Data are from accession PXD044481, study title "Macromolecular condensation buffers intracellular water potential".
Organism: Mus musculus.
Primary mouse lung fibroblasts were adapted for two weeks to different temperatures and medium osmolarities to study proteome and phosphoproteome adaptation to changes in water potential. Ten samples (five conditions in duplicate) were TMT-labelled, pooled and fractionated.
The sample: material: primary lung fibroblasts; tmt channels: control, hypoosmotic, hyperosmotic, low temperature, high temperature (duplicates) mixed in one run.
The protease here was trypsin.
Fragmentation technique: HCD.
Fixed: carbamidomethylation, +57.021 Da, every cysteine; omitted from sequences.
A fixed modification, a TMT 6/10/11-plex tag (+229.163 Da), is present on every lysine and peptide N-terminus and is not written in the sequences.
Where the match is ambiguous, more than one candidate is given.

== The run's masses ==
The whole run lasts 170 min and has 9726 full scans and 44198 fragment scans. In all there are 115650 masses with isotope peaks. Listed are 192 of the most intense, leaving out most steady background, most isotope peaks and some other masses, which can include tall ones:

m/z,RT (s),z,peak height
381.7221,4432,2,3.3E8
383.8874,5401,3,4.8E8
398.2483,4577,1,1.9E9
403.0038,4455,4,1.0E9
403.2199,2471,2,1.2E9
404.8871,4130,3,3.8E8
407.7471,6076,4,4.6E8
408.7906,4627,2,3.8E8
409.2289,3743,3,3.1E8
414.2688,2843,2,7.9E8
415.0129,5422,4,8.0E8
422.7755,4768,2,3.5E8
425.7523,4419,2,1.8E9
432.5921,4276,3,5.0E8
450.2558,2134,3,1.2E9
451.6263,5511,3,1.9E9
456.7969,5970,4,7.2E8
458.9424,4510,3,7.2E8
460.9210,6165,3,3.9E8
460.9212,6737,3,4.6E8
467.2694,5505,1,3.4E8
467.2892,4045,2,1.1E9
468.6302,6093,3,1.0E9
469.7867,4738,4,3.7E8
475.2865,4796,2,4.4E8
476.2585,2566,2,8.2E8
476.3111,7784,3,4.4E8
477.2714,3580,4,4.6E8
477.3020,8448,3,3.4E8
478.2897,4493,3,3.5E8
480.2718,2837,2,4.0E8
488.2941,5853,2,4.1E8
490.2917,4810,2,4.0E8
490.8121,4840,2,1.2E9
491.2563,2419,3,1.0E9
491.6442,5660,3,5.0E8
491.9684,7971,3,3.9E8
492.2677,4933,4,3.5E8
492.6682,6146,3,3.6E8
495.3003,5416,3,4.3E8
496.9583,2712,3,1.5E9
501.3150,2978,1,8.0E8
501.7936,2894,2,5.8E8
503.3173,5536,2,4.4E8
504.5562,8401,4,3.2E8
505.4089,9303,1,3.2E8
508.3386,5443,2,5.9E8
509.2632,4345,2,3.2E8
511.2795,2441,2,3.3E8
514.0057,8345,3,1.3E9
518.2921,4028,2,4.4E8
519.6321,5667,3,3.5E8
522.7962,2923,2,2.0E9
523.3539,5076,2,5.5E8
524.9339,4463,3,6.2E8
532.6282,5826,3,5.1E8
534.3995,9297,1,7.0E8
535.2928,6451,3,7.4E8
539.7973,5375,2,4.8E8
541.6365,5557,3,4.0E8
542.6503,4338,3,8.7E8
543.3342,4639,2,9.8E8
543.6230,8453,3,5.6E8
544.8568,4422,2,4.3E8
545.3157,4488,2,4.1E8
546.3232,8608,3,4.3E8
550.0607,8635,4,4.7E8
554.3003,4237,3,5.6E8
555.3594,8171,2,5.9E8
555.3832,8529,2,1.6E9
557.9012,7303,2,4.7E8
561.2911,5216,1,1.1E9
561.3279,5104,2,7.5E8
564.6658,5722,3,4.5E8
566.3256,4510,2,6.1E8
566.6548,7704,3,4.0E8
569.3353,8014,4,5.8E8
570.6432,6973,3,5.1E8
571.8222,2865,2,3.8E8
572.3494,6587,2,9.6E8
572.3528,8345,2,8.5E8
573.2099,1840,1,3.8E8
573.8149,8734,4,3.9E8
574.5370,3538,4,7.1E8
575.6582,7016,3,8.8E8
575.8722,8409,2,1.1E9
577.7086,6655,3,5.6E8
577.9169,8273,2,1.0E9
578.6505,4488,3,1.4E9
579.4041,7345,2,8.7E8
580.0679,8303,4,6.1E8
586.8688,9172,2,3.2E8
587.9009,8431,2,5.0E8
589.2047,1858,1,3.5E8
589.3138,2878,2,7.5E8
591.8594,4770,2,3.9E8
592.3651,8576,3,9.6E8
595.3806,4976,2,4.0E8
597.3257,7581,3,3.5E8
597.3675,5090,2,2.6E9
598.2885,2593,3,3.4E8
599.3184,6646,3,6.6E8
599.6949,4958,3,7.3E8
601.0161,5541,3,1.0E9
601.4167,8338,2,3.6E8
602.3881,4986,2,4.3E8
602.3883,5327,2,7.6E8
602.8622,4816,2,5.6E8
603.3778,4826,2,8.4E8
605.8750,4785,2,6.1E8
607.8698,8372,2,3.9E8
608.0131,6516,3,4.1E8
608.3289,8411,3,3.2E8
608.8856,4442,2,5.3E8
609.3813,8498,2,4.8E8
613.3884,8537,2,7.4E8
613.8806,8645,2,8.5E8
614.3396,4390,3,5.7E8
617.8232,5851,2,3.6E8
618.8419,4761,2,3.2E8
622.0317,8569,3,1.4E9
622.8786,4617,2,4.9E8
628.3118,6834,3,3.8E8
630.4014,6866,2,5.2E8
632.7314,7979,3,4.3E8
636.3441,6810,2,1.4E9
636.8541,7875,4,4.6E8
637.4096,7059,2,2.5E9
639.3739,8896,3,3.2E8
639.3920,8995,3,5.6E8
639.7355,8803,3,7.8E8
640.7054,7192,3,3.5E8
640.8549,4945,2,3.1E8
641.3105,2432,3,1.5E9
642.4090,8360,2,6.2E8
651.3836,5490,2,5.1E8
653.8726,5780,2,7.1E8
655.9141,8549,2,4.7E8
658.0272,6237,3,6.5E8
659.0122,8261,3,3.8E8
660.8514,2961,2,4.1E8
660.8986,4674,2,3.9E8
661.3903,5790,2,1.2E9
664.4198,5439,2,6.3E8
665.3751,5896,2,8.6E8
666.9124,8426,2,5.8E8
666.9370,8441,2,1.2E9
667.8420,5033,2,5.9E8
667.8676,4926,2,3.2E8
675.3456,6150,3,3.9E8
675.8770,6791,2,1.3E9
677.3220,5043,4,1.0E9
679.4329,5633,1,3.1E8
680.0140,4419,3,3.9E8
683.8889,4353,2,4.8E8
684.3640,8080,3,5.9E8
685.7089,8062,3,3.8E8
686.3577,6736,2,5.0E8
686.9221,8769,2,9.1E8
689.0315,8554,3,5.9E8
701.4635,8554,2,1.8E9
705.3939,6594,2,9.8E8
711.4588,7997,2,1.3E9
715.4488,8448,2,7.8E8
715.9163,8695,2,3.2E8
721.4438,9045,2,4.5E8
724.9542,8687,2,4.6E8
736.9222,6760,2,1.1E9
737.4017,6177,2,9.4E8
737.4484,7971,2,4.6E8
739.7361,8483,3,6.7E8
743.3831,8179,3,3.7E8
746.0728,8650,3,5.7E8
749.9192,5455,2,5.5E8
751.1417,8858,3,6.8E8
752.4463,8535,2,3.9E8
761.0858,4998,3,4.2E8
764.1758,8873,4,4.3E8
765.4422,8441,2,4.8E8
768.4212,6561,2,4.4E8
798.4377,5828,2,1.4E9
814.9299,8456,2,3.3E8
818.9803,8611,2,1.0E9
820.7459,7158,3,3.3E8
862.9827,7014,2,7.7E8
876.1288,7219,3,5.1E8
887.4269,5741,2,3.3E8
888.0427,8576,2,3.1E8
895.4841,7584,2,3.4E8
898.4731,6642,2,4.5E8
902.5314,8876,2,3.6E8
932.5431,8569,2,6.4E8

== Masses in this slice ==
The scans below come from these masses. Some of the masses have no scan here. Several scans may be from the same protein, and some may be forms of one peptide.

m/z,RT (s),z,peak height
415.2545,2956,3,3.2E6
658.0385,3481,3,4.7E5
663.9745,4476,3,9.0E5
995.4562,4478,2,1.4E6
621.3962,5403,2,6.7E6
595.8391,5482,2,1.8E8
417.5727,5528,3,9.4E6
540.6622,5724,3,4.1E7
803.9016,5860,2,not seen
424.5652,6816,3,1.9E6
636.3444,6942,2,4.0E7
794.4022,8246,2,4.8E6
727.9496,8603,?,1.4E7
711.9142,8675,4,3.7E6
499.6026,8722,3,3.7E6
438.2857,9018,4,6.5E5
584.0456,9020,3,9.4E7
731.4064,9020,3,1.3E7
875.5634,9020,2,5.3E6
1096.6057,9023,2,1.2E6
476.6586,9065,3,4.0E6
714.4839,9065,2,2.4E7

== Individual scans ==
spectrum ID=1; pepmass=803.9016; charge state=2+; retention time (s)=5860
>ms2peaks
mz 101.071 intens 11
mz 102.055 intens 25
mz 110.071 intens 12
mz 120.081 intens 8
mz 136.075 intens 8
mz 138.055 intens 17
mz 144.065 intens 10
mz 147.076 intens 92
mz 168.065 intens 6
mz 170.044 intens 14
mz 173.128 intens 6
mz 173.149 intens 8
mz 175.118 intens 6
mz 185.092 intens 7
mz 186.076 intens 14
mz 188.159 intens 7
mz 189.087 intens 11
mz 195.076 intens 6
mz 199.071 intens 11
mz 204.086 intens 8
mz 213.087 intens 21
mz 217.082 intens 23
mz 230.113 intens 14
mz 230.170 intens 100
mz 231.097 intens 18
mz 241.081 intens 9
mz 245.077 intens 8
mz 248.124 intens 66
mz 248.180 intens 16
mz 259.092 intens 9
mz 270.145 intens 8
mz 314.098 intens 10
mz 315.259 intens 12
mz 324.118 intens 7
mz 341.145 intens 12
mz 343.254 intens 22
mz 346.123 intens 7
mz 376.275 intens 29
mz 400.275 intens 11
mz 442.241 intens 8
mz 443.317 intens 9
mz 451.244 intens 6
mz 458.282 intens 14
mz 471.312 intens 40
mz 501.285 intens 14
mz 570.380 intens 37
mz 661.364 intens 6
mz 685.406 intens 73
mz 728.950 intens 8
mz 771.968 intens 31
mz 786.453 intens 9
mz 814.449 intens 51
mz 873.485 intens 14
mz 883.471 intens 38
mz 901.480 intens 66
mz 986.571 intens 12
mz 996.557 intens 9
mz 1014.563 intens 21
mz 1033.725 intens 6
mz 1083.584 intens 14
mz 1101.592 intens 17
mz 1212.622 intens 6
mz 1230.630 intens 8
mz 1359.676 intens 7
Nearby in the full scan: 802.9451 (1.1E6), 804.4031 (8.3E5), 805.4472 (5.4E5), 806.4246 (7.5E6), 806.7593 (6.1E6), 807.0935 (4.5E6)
Assignment: LGAVDESLSEETQ
Estimated probability: 99%
Annotation: {"imm Q": 101.071, "imm E": 102.055, "y1": 147.076, "int. ES-CO": 189.087, "int. ES-H2O": 199.071, "int. ES": 217.082, "y2-H2O": 230.113, "intact tag": 230.170, "y2-NH3": 231.097, "int. EE-H2O": 241.081, "int. DE": 245.077, "y2": 248.124, "int. EE": 259.092, "a1": 315.259, "b1": 343.254, "int. SEE": 346.123, "b2": 400.275, "a3": 443.317, "b3": 471.312, "b4": 570.380, "b5": 685.406, "a6": 786.453, "b6": 814.449, "a7": 873.485, "b7-H2O": 883.471, "b7": 901.480, "a8": 986.571, "b8-H2O": 996.557, "b8": 1014.563, "b9-H2O": 1083.584, "b9": 1101.592, "b10-H2O": 1212.622, "b10": 1230.630, "b11": 1359.676}

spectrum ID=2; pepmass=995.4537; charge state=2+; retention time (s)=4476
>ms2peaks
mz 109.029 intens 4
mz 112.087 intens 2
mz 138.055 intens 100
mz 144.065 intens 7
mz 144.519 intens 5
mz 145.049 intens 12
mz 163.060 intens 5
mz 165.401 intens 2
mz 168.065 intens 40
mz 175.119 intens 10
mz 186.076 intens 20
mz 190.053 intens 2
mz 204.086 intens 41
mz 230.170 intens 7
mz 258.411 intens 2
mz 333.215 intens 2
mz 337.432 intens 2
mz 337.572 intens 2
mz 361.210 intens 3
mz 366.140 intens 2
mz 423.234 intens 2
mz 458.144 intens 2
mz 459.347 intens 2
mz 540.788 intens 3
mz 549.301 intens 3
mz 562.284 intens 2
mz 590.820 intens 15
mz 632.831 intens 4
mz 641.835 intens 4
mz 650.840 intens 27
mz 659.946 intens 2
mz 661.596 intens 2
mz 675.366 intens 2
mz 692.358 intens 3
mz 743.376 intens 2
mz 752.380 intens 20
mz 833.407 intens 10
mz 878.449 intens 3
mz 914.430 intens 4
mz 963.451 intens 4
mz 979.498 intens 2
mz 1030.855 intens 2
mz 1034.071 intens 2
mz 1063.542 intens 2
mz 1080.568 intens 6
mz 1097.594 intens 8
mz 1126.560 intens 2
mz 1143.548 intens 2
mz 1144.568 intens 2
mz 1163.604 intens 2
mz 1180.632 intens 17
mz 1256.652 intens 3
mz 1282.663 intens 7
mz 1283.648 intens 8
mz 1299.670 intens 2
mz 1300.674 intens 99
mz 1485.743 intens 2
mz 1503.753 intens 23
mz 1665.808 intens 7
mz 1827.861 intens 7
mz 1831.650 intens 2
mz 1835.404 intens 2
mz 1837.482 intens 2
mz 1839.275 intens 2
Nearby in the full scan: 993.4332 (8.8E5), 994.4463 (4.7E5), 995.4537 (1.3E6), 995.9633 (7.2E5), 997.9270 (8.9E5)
Assignment: MSNITFR plus an N-glycan near 892 Da; its composition is open
Estimated probability: 90%
Annotation: {"imm R-NH3": 112.087, "HexNAc fragment oxonium": 138.055, "HexNAc fragment oxonium": 144.065, "HexNAc-2H2O oxonium": 168.065, "y1": 175.119, "HexNAc-H2O oxonium": 186.076, "HexNAc oxonium": 204.086, "intact tag": 230.170, "a1": 333.215, "b1": 361.210, "HexHexNAc oxonium": 366.140, "y3": 423.234, "Y0^2": 549.301, "b3": 562.284, "Y1^2": 650.840, "b4": 675.366, "Y2^2": 752.380, "Y3^2": 833.407, "Y4^2": 914.430, "Y0": 1097.594, "Y1": 1300.674, "Y2": 1503.753, "Y3": 1665.808, "Y4": 1827.861}

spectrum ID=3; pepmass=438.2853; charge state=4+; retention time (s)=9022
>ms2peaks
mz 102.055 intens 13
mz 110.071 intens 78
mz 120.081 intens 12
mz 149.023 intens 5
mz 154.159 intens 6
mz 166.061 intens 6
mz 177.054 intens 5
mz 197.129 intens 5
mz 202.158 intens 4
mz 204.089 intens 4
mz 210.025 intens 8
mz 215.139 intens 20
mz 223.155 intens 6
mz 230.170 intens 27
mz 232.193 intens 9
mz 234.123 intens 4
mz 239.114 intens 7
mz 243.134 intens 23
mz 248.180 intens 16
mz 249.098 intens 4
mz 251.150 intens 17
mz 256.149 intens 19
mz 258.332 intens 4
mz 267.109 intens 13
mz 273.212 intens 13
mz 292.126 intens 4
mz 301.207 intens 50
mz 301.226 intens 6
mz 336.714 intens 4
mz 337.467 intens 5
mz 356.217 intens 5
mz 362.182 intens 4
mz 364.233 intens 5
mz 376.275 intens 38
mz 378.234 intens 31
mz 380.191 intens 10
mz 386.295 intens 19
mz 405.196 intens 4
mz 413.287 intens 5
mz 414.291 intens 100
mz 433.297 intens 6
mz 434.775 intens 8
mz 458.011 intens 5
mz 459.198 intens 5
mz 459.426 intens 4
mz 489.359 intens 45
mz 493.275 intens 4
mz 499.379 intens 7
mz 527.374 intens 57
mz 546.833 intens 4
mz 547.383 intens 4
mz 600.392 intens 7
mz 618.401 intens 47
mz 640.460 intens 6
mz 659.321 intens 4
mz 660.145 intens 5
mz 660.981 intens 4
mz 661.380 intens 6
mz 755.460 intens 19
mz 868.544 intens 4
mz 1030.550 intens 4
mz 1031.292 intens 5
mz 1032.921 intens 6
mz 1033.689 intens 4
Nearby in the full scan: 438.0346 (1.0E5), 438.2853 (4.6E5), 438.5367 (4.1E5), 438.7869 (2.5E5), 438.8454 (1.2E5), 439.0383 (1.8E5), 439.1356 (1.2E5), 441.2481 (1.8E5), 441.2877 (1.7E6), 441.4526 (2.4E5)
Assignment: ALLLEILHEIK
Estimated probability: 99%
Annotation: {"imm E": 102.055, "imm H": 110.071, "int. LE-CO": 215.139, "int. LH-CO": 223.155, "intact tag": 230.170, "int. HE-CO": 239.114, "int. LE": 243.134, "int. HE-H2O": 249.098, "int. LH": 251.150, "int. HE": 267.109, "a1": 273.212, "b1": 301.207, "int. LLE": 356.217, "int. LHE-H2O": 362.182, "int. ILH": 364.233, "y1": 376.275, "y4^2": 378.234, "int. LHE": 380.191, "a2": 386.295, "b2": 414.291, "y5^2": 434.775, "y2": 489.359, "int. EILH": 493.275, "a3": 499.379, "b3": 527.374, "y7-H2O^2": 546.833, "y3-H2O": 600.392, "y3": 618.401, "b4": 640.460, "y4": 755.460, "y5": 868.544}

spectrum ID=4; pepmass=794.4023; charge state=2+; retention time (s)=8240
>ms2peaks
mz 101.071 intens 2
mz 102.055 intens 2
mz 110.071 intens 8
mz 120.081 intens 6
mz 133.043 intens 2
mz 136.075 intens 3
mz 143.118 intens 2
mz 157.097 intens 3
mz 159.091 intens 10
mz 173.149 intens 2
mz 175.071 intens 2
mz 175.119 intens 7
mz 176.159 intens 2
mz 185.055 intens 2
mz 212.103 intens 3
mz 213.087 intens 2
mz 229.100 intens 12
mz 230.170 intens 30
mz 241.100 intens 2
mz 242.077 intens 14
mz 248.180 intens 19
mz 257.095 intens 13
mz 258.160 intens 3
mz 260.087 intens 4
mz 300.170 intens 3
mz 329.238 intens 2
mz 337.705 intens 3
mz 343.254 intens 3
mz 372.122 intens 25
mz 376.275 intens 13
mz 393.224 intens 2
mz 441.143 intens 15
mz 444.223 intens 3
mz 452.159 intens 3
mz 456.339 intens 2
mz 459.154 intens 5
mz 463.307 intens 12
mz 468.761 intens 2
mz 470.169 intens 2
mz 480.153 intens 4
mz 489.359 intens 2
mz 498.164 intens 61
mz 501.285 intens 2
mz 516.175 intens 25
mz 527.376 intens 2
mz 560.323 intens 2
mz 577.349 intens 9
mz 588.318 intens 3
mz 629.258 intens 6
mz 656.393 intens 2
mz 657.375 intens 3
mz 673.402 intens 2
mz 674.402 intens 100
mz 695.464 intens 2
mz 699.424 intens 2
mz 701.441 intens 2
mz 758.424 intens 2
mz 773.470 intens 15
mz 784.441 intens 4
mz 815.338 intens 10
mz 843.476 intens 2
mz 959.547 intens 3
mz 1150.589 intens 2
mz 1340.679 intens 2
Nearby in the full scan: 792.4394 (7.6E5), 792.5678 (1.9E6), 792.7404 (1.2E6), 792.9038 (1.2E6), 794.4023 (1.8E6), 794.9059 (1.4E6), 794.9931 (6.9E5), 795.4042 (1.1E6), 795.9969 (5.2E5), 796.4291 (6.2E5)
Assignment: unidentified

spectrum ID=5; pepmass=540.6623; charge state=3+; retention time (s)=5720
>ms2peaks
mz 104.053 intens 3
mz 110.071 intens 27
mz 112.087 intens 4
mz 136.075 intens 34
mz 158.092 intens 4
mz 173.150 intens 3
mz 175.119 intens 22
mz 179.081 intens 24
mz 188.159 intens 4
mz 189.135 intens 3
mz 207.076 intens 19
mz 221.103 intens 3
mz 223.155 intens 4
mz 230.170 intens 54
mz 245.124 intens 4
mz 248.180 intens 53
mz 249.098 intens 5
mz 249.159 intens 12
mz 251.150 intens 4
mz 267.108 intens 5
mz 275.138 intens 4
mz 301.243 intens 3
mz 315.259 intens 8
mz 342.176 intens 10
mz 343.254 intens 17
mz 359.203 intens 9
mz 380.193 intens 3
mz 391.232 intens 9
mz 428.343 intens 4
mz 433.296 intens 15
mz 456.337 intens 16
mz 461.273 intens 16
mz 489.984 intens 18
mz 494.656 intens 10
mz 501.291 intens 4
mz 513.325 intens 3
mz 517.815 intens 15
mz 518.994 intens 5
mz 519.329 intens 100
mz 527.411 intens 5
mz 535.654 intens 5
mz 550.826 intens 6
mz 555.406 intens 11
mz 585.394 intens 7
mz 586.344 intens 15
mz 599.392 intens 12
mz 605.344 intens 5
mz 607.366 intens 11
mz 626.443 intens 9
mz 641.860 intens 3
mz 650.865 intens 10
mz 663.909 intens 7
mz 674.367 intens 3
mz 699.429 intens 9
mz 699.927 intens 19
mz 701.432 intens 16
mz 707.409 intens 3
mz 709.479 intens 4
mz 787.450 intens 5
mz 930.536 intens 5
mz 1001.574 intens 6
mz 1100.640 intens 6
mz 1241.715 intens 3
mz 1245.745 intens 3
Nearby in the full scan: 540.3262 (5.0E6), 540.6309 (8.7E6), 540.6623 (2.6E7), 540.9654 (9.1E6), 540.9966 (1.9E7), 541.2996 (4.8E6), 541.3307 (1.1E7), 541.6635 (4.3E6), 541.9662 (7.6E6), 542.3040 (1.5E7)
Assignment: LIVAM(+15.99)MKPSR
Estimated probability: 60%
Could also be: LIVAMM(+15.99)KPSR (35%)
These differ only in where the modification sits.
Annotation for the first candidate: {"imm M": 104.053, "imm R-NH3": 112.087, "y1-NH3": 158.092, "y1": 175.119, "intact tag": 230.170, "y2-NH3": 245.124, "a1": 315.259, "y3-NH3": 342.176, "b1": 343.254, "y3": 359.203, "a2": 428.343, "b2": 456.337, "parent-CH4SO^3": 519.329, "a3": 527.411, "b3": 555.406, "b4": 626.443, "y4-NH3": 699.429, "b5-CH4SO": 709.479, "y6-CH4SO": 930.536, "y7-CH4SO": 1001.574, "y8-CH4SO": 1100.640}

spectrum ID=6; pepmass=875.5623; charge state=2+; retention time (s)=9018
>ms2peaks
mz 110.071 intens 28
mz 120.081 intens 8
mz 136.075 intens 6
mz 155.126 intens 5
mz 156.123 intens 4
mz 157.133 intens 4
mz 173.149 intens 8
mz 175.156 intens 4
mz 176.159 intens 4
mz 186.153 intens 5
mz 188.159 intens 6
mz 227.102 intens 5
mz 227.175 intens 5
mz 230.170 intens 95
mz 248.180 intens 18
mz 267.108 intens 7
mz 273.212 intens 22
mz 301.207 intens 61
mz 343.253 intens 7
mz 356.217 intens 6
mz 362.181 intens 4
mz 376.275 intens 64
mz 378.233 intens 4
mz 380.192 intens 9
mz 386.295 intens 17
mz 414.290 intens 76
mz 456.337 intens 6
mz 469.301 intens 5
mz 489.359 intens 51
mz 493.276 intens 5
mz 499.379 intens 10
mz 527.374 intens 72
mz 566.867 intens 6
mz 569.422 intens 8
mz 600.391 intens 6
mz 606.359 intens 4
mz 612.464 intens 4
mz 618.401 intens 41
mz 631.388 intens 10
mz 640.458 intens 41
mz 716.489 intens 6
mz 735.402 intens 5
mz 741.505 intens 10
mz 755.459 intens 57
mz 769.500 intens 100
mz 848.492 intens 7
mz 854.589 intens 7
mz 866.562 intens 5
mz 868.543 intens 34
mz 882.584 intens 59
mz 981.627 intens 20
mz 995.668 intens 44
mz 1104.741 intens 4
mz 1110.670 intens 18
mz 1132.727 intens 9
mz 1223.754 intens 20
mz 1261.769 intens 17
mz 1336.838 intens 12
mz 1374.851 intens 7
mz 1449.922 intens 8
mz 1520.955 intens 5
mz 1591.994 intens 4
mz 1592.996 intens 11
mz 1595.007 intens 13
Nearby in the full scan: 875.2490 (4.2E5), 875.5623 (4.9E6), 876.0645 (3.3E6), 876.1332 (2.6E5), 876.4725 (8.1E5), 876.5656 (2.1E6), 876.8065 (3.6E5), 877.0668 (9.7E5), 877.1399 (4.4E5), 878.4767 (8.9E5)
The same neutral mass as scan 3, in a different charge state and at about the same time. Recurring here: that scan's b2, b3, b4, y1, y2, y3, y4 and y5.
Assignment: ALLLEILHEIK
Estimated probability: 99%
Annotation: {"imm H": 110.071, "int. LL": 227.175, "intact tag": 230.170, "int. HE": 267.108, "a1": 273.212, "b1": 301.207, "int. LLE": 356.217, "int. LHE-H2O": 362.181, "y1": 376.275, "int. LHE": 380.192, "a2": 386.295, "b2": 414.290, "int. LLLE": 469.301, "y2": 489.359, "int. EILH": 493.276, "a3": 499.379, "b3": 527.374, "b8^2": 566.867, "y3-H2O": 600.391, "a4": 612.464, "y3": 618.401, "b9^2": 631.388, "b4": 640.458, "a5": 741.505, "y4": 755.459, "b5": 769.500, "a6": 854.589, "parent-H2O^2": 866.562, "y5": 868.543, "b6": 882.584, "y6": 981.627, "b7": 995.668, "y7": 1110.670, "b8": 1132.727, "y8": 1223.754, "b9": 1261.769, "y9": 1336.838, "b10": 1374.851, "y10": 1449.922}

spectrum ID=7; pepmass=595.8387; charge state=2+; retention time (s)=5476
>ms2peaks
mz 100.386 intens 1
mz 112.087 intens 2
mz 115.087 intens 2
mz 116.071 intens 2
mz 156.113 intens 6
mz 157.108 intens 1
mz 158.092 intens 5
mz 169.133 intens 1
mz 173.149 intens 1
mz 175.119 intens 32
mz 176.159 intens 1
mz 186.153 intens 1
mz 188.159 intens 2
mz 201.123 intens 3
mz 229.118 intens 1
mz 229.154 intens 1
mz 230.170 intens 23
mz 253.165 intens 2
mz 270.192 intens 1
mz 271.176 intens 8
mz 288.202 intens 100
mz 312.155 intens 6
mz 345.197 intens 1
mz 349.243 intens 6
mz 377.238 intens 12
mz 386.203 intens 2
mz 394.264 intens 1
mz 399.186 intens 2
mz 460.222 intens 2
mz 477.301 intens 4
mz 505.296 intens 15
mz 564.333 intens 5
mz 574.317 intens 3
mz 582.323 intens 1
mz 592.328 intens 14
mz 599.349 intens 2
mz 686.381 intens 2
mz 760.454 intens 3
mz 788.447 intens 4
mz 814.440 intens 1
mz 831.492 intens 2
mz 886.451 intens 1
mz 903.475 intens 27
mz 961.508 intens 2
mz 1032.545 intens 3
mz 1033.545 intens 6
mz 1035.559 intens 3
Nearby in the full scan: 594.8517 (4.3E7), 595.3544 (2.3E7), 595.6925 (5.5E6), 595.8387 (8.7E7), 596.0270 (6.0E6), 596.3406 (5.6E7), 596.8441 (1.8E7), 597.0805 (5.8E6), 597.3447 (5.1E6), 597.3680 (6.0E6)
Assignment: FQSPVDIR
Estimated probability: 99%
Annotation: {"imm R-NH3": 112.087, "y1-H2O": 157.108, "y1-NH3": 158.092, "y1": 175.119, "int. DI-CO": 201.123, "int. DI": 229.118, "intact tag": 230.170, "y2-H2O": 270.192, "y2-NH3": 271.176, "y2": 288.202, "int. PVD": 312.155, "a1": 349.243, "b1": 377.238, "y3-NH3": 386.203, "int. SPVD": 399.186, "a2": 477.301, "b2": 505.296, "a3": 564.333, "b3-H2O": 574.317, "y5-NH3": 582.323, "b3": 592.328, "y5": 599.349, "y6": 686.381, "a5": 760.454, "b5": 788.447, "y7": 814.440, "b6-NH3": 886.451, "b6": 903.475}

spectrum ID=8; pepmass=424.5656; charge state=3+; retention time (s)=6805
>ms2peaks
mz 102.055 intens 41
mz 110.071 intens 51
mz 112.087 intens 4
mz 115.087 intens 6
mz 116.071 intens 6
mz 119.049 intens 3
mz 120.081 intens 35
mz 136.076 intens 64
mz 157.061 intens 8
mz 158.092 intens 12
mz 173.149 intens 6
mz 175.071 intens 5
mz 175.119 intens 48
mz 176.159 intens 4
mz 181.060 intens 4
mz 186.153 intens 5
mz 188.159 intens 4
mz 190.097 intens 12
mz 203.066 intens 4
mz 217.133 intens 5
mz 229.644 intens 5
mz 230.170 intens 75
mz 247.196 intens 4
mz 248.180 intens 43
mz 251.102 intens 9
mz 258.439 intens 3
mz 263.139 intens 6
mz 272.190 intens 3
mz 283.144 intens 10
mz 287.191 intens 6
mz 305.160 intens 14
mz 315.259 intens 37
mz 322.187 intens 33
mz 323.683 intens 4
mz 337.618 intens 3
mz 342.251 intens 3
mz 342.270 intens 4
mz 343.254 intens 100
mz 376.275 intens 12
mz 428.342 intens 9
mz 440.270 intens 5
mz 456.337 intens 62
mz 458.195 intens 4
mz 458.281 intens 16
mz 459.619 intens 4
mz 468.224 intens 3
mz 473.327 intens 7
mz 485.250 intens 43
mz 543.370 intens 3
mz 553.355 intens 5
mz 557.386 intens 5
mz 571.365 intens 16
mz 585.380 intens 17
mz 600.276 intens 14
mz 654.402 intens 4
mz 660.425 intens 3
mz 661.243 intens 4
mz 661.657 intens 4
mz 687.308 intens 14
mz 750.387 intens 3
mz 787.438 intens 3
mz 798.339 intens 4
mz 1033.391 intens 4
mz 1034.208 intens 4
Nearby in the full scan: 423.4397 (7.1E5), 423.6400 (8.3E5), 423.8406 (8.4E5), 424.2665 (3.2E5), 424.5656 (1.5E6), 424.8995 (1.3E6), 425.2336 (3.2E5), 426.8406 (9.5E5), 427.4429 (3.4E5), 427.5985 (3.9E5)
Assignment: LLESDYFR
Estimated probability: 99%
Annotation: {"imm E": 102.055, "imm R-NH3": 112.087, "imm F": 120.081, "imm Y": 136.076, "y1-NH3": 158.092, "int. SD-CO": 175.071, "y1": 175.119, "int. SD": 203.066, "intact tag": 230.170, "y2-NH3": 305.160, "a1": 315.259, "y2": 322.187, "b1": 343.254, "a2": 428.342, "b2": 456.337, "y3-NH3": 468.224, "y3": 485.250, "a3": 557.386, "b3": 585.380, "y4": 600.276, "b4-H2O": 654.402, "y5": 687.308, "b5": 787.438, "y6-H2O": 798.339}

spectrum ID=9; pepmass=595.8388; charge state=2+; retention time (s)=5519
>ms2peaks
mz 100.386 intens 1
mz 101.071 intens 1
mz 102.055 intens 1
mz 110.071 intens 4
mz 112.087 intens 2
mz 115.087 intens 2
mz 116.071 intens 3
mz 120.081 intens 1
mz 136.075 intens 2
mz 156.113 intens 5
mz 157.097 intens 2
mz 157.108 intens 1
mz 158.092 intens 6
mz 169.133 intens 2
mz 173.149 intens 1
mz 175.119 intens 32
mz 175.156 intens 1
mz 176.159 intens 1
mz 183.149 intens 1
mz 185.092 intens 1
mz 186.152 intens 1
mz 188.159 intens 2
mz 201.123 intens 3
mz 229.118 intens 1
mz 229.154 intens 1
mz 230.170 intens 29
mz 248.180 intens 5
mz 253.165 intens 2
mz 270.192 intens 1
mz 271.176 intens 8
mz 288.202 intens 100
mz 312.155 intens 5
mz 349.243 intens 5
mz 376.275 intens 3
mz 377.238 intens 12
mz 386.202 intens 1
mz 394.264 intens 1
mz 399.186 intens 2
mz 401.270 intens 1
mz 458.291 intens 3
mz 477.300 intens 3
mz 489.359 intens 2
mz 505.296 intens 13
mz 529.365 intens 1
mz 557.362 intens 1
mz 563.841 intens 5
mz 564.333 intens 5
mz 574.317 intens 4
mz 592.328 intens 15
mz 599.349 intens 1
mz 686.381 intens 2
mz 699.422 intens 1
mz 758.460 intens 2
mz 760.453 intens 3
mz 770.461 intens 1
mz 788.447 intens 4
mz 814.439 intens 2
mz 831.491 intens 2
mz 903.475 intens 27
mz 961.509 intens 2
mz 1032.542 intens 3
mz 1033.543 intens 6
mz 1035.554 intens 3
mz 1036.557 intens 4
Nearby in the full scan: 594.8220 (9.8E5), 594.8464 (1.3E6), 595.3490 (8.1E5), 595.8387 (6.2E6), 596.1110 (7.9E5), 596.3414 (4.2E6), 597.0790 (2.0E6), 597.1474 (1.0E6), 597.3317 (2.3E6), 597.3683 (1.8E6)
Same precursor as scan 7. Shared peaks include that scan's b3, b5, b6, y1, y2, y5, y6 and y7.
Assignment: FQSPVDIR
Estimated probability: 99%
Annotation: {"imm Q": 101.071, "imm R-NH3": 112.087, "imm F": 120.081, "int. SP-CO": 157.097, "y1-H2O": 157.108, "y1-NH3": 158.092, "y1": 175.119, "int. SP": 185.092, "int. DI-CO": 201.123, "int. DI": 229.118, "intact tag": 230.170, "y2-H2O": 270.192, "y2-NH3": 271.176, "y2": 288.202, "int. PVD": 312.155, "a1": 349.243, "b1": 377.238, "y3-NH3": 386.202, "int. SPVD": 399.186, "a2": 477.300, "b2": 505.296, "a3": 564.333, "b3-H2O": 574.317, "b3": 592.328, "y5": 599.349, "y6": 686.381, "a5": 760.453, "b5": 788.447, "y7": 814.439, "b6": 903.475}

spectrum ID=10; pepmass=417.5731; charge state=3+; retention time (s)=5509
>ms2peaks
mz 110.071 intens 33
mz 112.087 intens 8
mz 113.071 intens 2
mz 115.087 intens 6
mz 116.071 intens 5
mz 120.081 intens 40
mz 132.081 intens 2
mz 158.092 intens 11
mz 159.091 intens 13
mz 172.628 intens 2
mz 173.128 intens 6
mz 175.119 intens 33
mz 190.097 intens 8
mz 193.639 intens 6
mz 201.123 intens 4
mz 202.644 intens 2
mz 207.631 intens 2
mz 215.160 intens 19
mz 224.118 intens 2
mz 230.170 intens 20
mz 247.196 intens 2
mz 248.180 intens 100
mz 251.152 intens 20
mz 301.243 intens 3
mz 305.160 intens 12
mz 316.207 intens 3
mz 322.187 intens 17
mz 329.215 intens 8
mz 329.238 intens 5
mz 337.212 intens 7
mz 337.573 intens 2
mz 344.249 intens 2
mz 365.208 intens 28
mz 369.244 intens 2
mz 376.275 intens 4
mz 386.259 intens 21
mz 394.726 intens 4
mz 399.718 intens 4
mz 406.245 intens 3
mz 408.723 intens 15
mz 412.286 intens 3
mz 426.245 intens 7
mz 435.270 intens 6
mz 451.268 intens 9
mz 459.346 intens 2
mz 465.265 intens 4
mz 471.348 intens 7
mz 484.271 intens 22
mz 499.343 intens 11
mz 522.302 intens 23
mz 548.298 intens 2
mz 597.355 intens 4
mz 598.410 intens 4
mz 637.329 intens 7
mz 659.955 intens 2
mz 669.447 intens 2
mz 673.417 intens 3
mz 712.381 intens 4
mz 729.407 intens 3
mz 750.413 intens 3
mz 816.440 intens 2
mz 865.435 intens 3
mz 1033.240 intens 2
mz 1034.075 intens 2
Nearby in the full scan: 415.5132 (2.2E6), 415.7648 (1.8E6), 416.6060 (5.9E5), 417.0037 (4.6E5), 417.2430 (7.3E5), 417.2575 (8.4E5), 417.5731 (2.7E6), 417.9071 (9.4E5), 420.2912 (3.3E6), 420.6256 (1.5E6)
Assignment: RDLDSIFR
Estimated probability: 99%
Annotation: {"imm R-NH3": 112.087, "imm F": 120.081, "y1-NH3": 158.092, "int. SI-CO": 173.128, "y1": 175.119, "b1^2": 193.639, "int. SI": 201.123, "intact tag": 230.170, "b2^2": 251.152, "y2-NH3": 305.160, "y2": 322.187, "b4^2": 365.208, "b5-H2O^2": 399.718, "b5^2": 408.723, "y3": 435.270, "b6^2": 465.265, "b2-NH3": 484.271, "y4": 522.302, "b3-NH3": 597.355, "y5": 637.329, "b4-NH3": 712.381, "b4": 729.407, "y6": 750.413, "b5": 816.440, "y7": 865.435}

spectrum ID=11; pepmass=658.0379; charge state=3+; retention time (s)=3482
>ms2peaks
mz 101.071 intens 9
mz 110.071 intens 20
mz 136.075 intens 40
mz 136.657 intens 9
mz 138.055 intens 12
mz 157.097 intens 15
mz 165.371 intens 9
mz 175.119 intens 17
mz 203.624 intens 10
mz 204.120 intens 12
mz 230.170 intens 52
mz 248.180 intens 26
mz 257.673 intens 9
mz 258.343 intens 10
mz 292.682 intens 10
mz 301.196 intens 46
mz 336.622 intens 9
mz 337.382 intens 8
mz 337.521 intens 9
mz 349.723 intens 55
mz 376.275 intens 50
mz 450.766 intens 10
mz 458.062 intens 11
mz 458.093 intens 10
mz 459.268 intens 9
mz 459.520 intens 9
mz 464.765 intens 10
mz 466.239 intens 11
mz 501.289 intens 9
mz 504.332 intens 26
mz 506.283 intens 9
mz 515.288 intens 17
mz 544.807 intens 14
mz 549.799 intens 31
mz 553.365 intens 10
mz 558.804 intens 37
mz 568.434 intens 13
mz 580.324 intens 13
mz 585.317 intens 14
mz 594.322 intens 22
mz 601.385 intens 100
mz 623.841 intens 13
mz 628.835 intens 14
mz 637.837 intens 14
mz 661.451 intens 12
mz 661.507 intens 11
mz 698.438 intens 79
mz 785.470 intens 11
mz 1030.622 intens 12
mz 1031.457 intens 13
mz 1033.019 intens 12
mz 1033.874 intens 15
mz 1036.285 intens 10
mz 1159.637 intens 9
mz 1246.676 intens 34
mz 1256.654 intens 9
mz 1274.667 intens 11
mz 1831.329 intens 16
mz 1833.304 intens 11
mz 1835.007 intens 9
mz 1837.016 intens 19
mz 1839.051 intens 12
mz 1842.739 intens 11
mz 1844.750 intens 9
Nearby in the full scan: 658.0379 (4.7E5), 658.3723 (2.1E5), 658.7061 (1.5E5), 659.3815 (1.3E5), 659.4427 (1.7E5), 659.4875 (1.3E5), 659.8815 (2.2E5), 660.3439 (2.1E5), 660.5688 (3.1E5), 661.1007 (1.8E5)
Assignment: RALPTCTSASPPQK
Estimated probability: 99%
Annotation: {"imm Q": 101.071, "intact tag": 230.170, "y3-NH3^2": 292.682, "y3^2": 301.196, "y4^2": 349.723, "y1": 376.275, "b6^2": 464.765, "y2": 504.332, "b7-H2O^2": 506.283, "b7^2": 515.288, "b8-H2O^2": 549.799, "b3-NH3": 553.365, "b8^2": 558.804, "b9-H2O^2": 585.317, "b9^2": 594.322, "y3": 601.385, "b10-H2O^2": 628.835, "b10^2": 637.837, "y4": 698.438, "y5": 785.470, "a10": 1246.676, "b10-H2O": 1256.654, "b10": 1274.667}

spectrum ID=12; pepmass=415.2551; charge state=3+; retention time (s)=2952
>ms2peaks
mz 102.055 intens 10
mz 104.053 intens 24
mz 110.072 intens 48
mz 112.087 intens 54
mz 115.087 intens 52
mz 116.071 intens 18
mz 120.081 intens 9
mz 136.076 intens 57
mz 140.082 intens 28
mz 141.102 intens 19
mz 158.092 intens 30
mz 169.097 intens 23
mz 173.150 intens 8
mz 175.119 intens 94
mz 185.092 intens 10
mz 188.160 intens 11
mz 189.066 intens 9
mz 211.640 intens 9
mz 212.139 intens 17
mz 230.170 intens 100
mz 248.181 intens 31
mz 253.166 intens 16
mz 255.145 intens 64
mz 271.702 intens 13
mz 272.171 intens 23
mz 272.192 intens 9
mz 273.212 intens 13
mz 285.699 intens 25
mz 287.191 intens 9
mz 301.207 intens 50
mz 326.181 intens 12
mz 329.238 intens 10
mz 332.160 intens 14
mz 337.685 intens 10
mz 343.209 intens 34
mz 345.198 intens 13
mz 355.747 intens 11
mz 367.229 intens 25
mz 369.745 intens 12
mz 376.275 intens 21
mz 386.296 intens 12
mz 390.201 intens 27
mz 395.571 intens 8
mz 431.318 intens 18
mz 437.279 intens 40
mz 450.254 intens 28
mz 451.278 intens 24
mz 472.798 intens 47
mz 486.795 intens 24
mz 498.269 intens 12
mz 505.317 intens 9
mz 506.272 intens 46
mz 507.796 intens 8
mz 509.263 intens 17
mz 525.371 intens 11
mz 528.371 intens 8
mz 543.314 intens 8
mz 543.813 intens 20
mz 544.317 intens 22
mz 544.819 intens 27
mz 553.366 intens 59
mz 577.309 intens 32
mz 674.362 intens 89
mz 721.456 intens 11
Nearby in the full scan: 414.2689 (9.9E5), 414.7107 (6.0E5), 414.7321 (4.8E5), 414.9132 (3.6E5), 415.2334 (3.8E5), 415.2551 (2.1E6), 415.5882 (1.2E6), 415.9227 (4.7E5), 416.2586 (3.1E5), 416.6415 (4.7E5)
Assignment: ALRPAYAPR
Estimated probability: 99%
Annotation: {"imm R-NH3": 112.087, "imm Y": 136.076, "int. PA-CO": 141.102, "y1-NH3": 158.092, "int. PA": 169.097, "y1": 175.119, "intact tag": 230.170, "y2-NH3": 255.145, "y2": 272.171, "a1": 273.212, "b3^2": 285.699, "b1": 301.207, "y3-NH3": 326.181, "int. PAY": 332.160, "y6^2": 337.685, "y3": 343.209, "b5^2": 369.745, "a2": 386.296, "b6^2": 451.278, "b7^2": 486.795, "y4": 506.272, "b3-NH3": 553.366, "y5": 577.309, "y6": 674.362, "b5-NH3": 721.456}

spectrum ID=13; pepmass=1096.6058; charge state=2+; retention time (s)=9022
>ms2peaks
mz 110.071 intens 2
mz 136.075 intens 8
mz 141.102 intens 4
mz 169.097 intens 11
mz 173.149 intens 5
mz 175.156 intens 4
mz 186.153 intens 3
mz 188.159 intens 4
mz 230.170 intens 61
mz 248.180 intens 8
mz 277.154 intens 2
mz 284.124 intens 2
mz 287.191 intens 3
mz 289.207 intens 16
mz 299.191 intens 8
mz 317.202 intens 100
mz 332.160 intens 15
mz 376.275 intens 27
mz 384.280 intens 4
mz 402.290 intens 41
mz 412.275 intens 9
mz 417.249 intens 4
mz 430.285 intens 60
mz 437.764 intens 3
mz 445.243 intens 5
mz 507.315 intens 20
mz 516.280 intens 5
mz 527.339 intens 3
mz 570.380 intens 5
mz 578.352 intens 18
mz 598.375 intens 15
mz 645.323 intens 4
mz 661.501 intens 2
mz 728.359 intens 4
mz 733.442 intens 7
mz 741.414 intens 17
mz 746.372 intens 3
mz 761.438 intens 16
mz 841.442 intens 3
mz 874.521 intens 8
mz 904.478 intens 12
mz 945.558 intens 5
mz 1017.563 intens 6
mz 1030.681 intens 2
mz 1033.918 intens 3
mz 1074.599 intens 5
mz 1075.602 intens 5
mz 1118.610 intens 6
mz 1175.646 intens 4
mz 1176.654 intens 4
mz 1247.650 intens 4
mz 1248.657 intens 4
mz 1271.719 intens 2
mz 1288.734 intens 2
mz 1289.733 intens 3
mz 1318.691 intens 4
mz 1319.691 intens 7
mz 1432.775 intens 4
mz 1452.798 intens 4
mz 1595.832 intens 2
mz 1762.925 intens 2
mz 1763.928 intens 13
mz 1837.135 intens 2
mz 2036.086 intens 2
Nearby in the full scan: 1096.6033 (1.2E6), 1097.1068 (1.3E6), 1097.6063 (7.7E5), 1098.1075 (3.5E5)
Assignment: SIPAYLAETLYYAMK
Estimated probability: 99%
Annotation: {"imm Y": 136.075, "int. PA-CO": 141.102, "int. PA": 169.097, "intact tag": 230.170, "int. YL": 277.154, "a1": 289.207, "b1": 317.202, "int. PAY": 332.160, "y1": 376.275, "a2": 402.290, "b2-H2O": 412.275, "b2": 430.285, "int. IPAY": 445.243, "y2": 507.315, "int. PAYLA": 516.280, "b3": 527.339, "a4": 570.380, "y3": 578.352, "b4": 598.375, "int. PAYLAE": 645.323, "a5": 733.442, "y4": 741.414, "b5": 761.438, "b6": 874.521, "y5": 904.478, "b7": 945.558, "y6": 1017.563, "b8": 1074.599, "b8 13C": 1075.602, "y7": 1118.610, "b9": 1175.646, "b9 13C": 1176.654, "y8": 1247.650, "y8 13C": 1248.657, "b10": 1288.734, "b10 13C": 1289.733, "y9": 1318.691, "y9 13C": 1319.691, "y13": 1762.925}

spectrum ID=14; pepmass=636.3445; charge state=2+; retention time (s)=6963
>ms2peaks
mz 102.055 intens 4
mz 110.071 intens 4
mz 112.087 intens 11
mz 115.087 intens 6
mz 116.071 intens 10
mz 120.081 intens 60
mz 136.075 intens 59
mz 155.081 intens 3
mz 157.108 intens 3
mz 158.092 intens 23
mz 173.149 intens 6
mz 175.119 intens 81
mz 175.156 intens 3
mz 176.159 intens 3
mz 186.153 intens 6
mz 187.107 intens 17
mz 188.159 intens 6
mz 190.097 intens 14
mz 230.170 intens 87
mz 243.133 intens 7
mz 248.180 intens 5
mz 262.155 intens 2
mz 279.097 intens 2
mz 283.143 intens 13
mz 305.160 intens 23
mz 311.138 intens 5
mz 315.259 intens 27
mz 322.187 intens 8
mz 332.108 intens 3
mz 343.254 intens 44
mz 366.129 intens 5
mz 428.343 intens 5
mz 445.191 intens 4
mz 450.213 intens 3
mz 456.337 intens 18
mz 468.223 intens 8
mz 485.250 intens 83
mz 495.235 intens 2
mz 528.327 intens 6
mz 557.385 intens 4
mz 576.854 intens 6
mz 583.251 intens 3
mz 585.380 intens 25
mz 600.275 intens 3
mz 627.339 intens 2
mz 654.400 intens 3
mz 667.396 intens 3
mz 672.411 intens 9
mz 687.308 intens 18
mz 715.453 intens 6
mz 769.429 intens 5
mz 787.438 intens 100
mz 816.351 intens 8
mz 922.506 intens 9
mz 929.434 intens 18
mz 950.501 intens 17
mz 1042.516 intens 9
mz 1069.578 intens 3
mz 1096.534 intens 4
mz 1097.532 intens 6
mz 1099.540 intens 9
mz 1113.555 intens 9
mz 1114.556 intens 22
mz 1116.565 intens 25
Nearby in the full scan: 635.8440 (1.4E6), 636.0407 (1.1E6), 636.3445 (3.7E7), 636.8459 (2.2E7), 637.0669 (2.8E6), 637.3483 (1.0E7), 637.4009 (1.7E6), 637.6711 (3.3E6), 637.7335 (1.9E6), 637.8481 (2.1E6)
Same neutral mass as scan 8, at another charge, but 3 min later. Recurring here: that scan's b2, b3, b5, y1, y2, y3, y4 and y5.
Assignment: LLESDYFR
Estimated probability: 99%
Annotation: {"imm E": 102.055, "imm R-NH3": 112.087, "imm F": 120.081, "imm Y": 136.075, "y1-H2O": 157.108, "y1-NH3": 158.092, "y1": 175.119, "intact tag": 230.170, "int. LE": 243.133, "int. DY": 279.097, "int. YF-CO": 283.143, "y2-NH3": 305.160, "int. YF": 311.138, "a1": 315.259, "y2": 322.187, "int. ESD": 332.108, "b1": 343.254, "int. SDY": 366.129, "a2": 428.343, "int. LESD": 445.191, "b2": 456.337, "y3-NH3": 468.223, "y3": 485.250, "a3": 557.385, "y4-NH3": 583.251, "b3": 585.380, "y4": 600.275, "parent-H2O^2": 627.339, "b4-H2O": 654.400, "b4": 672.411, "y5": 687.308, "b5-H2O": 769.429, "b5": 787.438, "y6": 816.351, "a6": 922.506, "y7": 929.434, "b6": 950.501}

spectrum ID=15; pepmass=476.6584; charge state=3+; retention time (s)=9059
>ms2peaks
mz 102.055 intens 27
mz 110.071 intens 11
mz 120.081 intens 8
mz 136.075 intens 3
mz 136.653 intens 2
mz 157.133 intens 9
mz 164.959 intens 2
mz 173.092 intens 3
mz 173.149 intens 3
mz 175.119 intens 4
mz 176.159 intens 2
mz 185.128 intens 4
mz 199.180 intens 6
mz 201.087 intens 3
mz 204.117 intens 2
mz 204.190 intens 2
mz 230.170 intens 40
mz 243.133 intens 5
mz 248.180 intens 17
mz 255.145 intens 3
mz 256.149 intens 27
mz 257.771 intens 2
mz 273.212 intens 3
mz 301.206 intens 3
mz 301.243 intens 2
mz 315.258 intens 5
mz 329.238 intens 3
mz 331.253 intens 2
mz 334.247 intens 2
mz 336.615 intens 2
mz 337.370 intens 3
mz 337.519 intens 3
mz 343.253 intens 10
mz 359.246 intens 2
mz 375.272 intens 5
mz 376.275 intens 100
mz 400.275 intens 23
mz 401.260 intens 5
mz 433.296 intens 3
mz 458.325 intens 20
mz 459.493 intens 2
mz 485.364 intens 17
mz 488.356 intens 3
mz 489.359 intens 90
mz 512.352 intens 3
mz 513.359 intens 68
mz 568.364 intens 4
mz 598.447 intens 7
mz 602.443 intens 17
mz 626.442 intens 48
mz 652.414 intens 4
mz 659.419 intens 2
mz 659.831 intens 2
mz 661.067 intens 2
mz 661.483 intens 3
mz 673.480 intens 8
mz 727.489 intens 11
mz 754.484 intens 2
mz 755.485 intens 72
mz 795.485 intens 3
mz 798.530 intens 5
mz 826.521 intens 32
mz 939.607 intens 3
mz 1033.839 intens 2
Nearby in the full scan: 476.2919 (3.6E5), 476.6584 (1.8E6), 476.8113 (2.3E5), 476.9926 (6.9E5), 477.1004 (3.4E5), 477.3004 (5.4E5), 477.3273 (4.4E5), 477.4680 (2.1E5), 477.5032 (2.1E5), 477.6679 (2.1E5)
Assignment: LGLLEALLK
Estimated probability: 99%
Annotation: {"imm E": 102.055, "int. AL-CO": 157.133, "int. EA-CO": 173.092, "int. AL": 185.128, "int. EA": 201.087, "intact tag": 230.170, "int. LE": 243.133, "a1": 315.258, "b1": 343.253, "y1-NH3": 359.246, "y1": 376.275, "b2": 400.275, "a3": 485.364, "y2": 489.359, "b3": 513.359, "a4": 598.447, "y3": 602.443, "b4": 626.442, "y4": 673.480, "a5": 727.489, "b5": 755.485, "a6": 798.530, "b6": 826.521, "b7": 939.607}

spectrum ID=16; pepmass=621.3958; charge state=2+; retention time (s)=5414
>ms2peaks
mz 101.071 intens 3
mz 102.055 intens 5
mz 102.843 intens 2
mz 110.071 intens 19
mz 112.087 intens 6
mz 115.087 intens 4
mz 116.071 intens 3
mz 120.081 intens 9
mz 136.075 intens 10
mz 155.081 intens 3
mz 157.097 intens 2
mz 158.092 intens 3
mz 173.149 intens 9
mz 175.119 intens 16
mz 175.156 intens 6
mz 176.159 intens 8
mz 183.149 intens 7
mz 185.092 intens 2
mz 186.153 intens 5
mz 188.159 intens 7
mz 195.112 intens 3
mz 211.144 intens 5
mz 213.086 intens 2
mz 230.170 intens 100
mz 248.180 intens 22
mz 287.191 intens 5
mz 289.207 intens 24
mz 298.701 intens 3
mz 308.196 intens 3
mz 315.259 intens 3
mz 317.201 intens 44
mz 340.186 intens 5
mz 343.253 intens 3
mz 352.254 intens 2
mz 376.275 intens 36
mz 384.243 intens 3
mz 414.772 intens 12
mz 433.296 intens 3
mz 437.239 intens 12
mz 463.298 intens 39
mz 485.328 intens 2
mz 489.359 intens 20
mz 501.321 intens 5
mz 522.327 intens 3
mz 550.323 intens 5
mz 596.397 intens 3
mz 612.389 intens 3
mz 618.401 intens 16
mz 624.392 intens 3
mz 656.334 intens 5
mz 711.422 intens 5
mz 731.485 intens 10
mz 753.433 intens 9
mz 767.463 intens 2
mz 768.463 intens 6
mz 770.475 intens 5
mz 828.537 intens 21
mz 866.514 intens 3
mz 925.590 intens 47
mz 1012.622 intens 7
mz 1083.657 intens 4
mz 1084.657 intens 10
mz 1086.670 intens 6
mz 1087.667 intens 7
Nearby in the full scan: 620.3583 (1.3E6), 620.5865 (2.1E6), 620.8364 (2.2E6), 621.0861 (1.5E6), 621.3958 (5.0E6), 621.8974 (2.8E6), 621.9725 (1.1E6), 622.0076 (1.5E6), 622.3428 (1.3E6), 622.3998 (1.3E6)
Assignment: SPPLEIK
Estimated probability: 99%
Annotation: {"imm E": 102.055, "int. PL-CO": 183.149, "int. PP": 195.112, "int. PL": 211.144, "intact tag": 230.170, "a1": 289.207, "int. PPL": 308.196, "b1": 317.201, "int. PLE": 340.186, "y1": 376.275, "y5^2": 414.772, "int. PPLE": 437.239, "y6^2": 463.298, "y2": 489.359, "int. PPLEI": 550.323, "a4": 596.397, "parent-H2O^2": 612.389, "y3": 618.401, "b4": 624.392, "y4": 731.485, "b5": 753.433, "y5": 828.537, "b6": 866.514, "y6": 925.590}

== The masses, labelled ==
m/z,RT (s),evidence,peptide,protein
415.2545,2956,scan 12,ALRPAYAPR,Samd8
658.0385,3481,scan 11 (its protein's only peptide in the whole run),RALPTCTSASPPQK,Tp53 (rests on one peptide)
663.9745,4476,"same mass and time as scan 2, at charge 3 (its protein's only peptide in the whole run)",MSNITFR plus an N-glycan near 892 Da; its composition is open,Pcyox1 (rests on one peptide)
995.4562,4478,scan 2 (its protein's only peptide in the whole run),"MSNITFR, glycosylated (about 892 Da of glycan, composition uncertain)",Pcyox1 (rests on one peptide)
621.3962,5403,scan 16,SPPLEIK,Samd8
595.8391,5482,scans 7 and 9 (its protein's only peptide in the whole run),FQSPVDIR,Ca9 (rests on one peptide)
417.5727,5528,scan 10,RDLDSIFR,Kxd1
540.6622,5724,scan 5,LIVAM(+15.99)MKPSR (site uncertain),Anxa5
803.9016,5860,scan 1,LGAVDESLSEETQ,Ero1a
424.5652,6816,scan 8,LLESDYFR,Ero1a
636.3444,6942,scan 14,LLESDYFR,Ero1a
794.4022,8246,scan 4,not assigned,-
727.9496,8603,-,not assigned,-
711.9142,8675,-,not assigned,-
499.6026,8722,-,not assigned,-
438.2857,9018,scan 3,ALLLEILHEIK,Ero1a
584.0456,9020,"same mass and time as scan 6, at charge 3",ALLLEILHEIK,Ero1a
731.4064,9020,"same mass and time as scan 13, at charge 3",SIPAYLAETLYYAMK,Anxa5
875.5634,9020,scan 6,ALLLEILHEIK,Ero1a
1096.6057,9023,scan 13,SIPAYLAETLYYAMK,Anxa5
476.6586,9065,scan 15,LGLLEALLK,Thoc2
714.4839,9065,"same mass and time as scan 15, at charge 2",LGLLEALLK,Thoc2

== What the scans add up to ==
- Scans 1, 3, 6, 8 and 14: 3 peptides of ERO1-like protein alpha (Ero1a, Q8R180). These scans cover residues 68-75, 136-148 and 338-348 of its 464 residues.
- Scans 5 and 13: 2 peptides of Annexin A5 (Anxa5, P48036). These scans cover residues 78-87 and 244-258 of its 319 residues.
- Scans 12 and 16: 2 peptides of Sphingomyelin synthase-related protein 1 (Samd8, Q9DA37). These scans cover residues 26-34 and 117-123 of its 478 residues.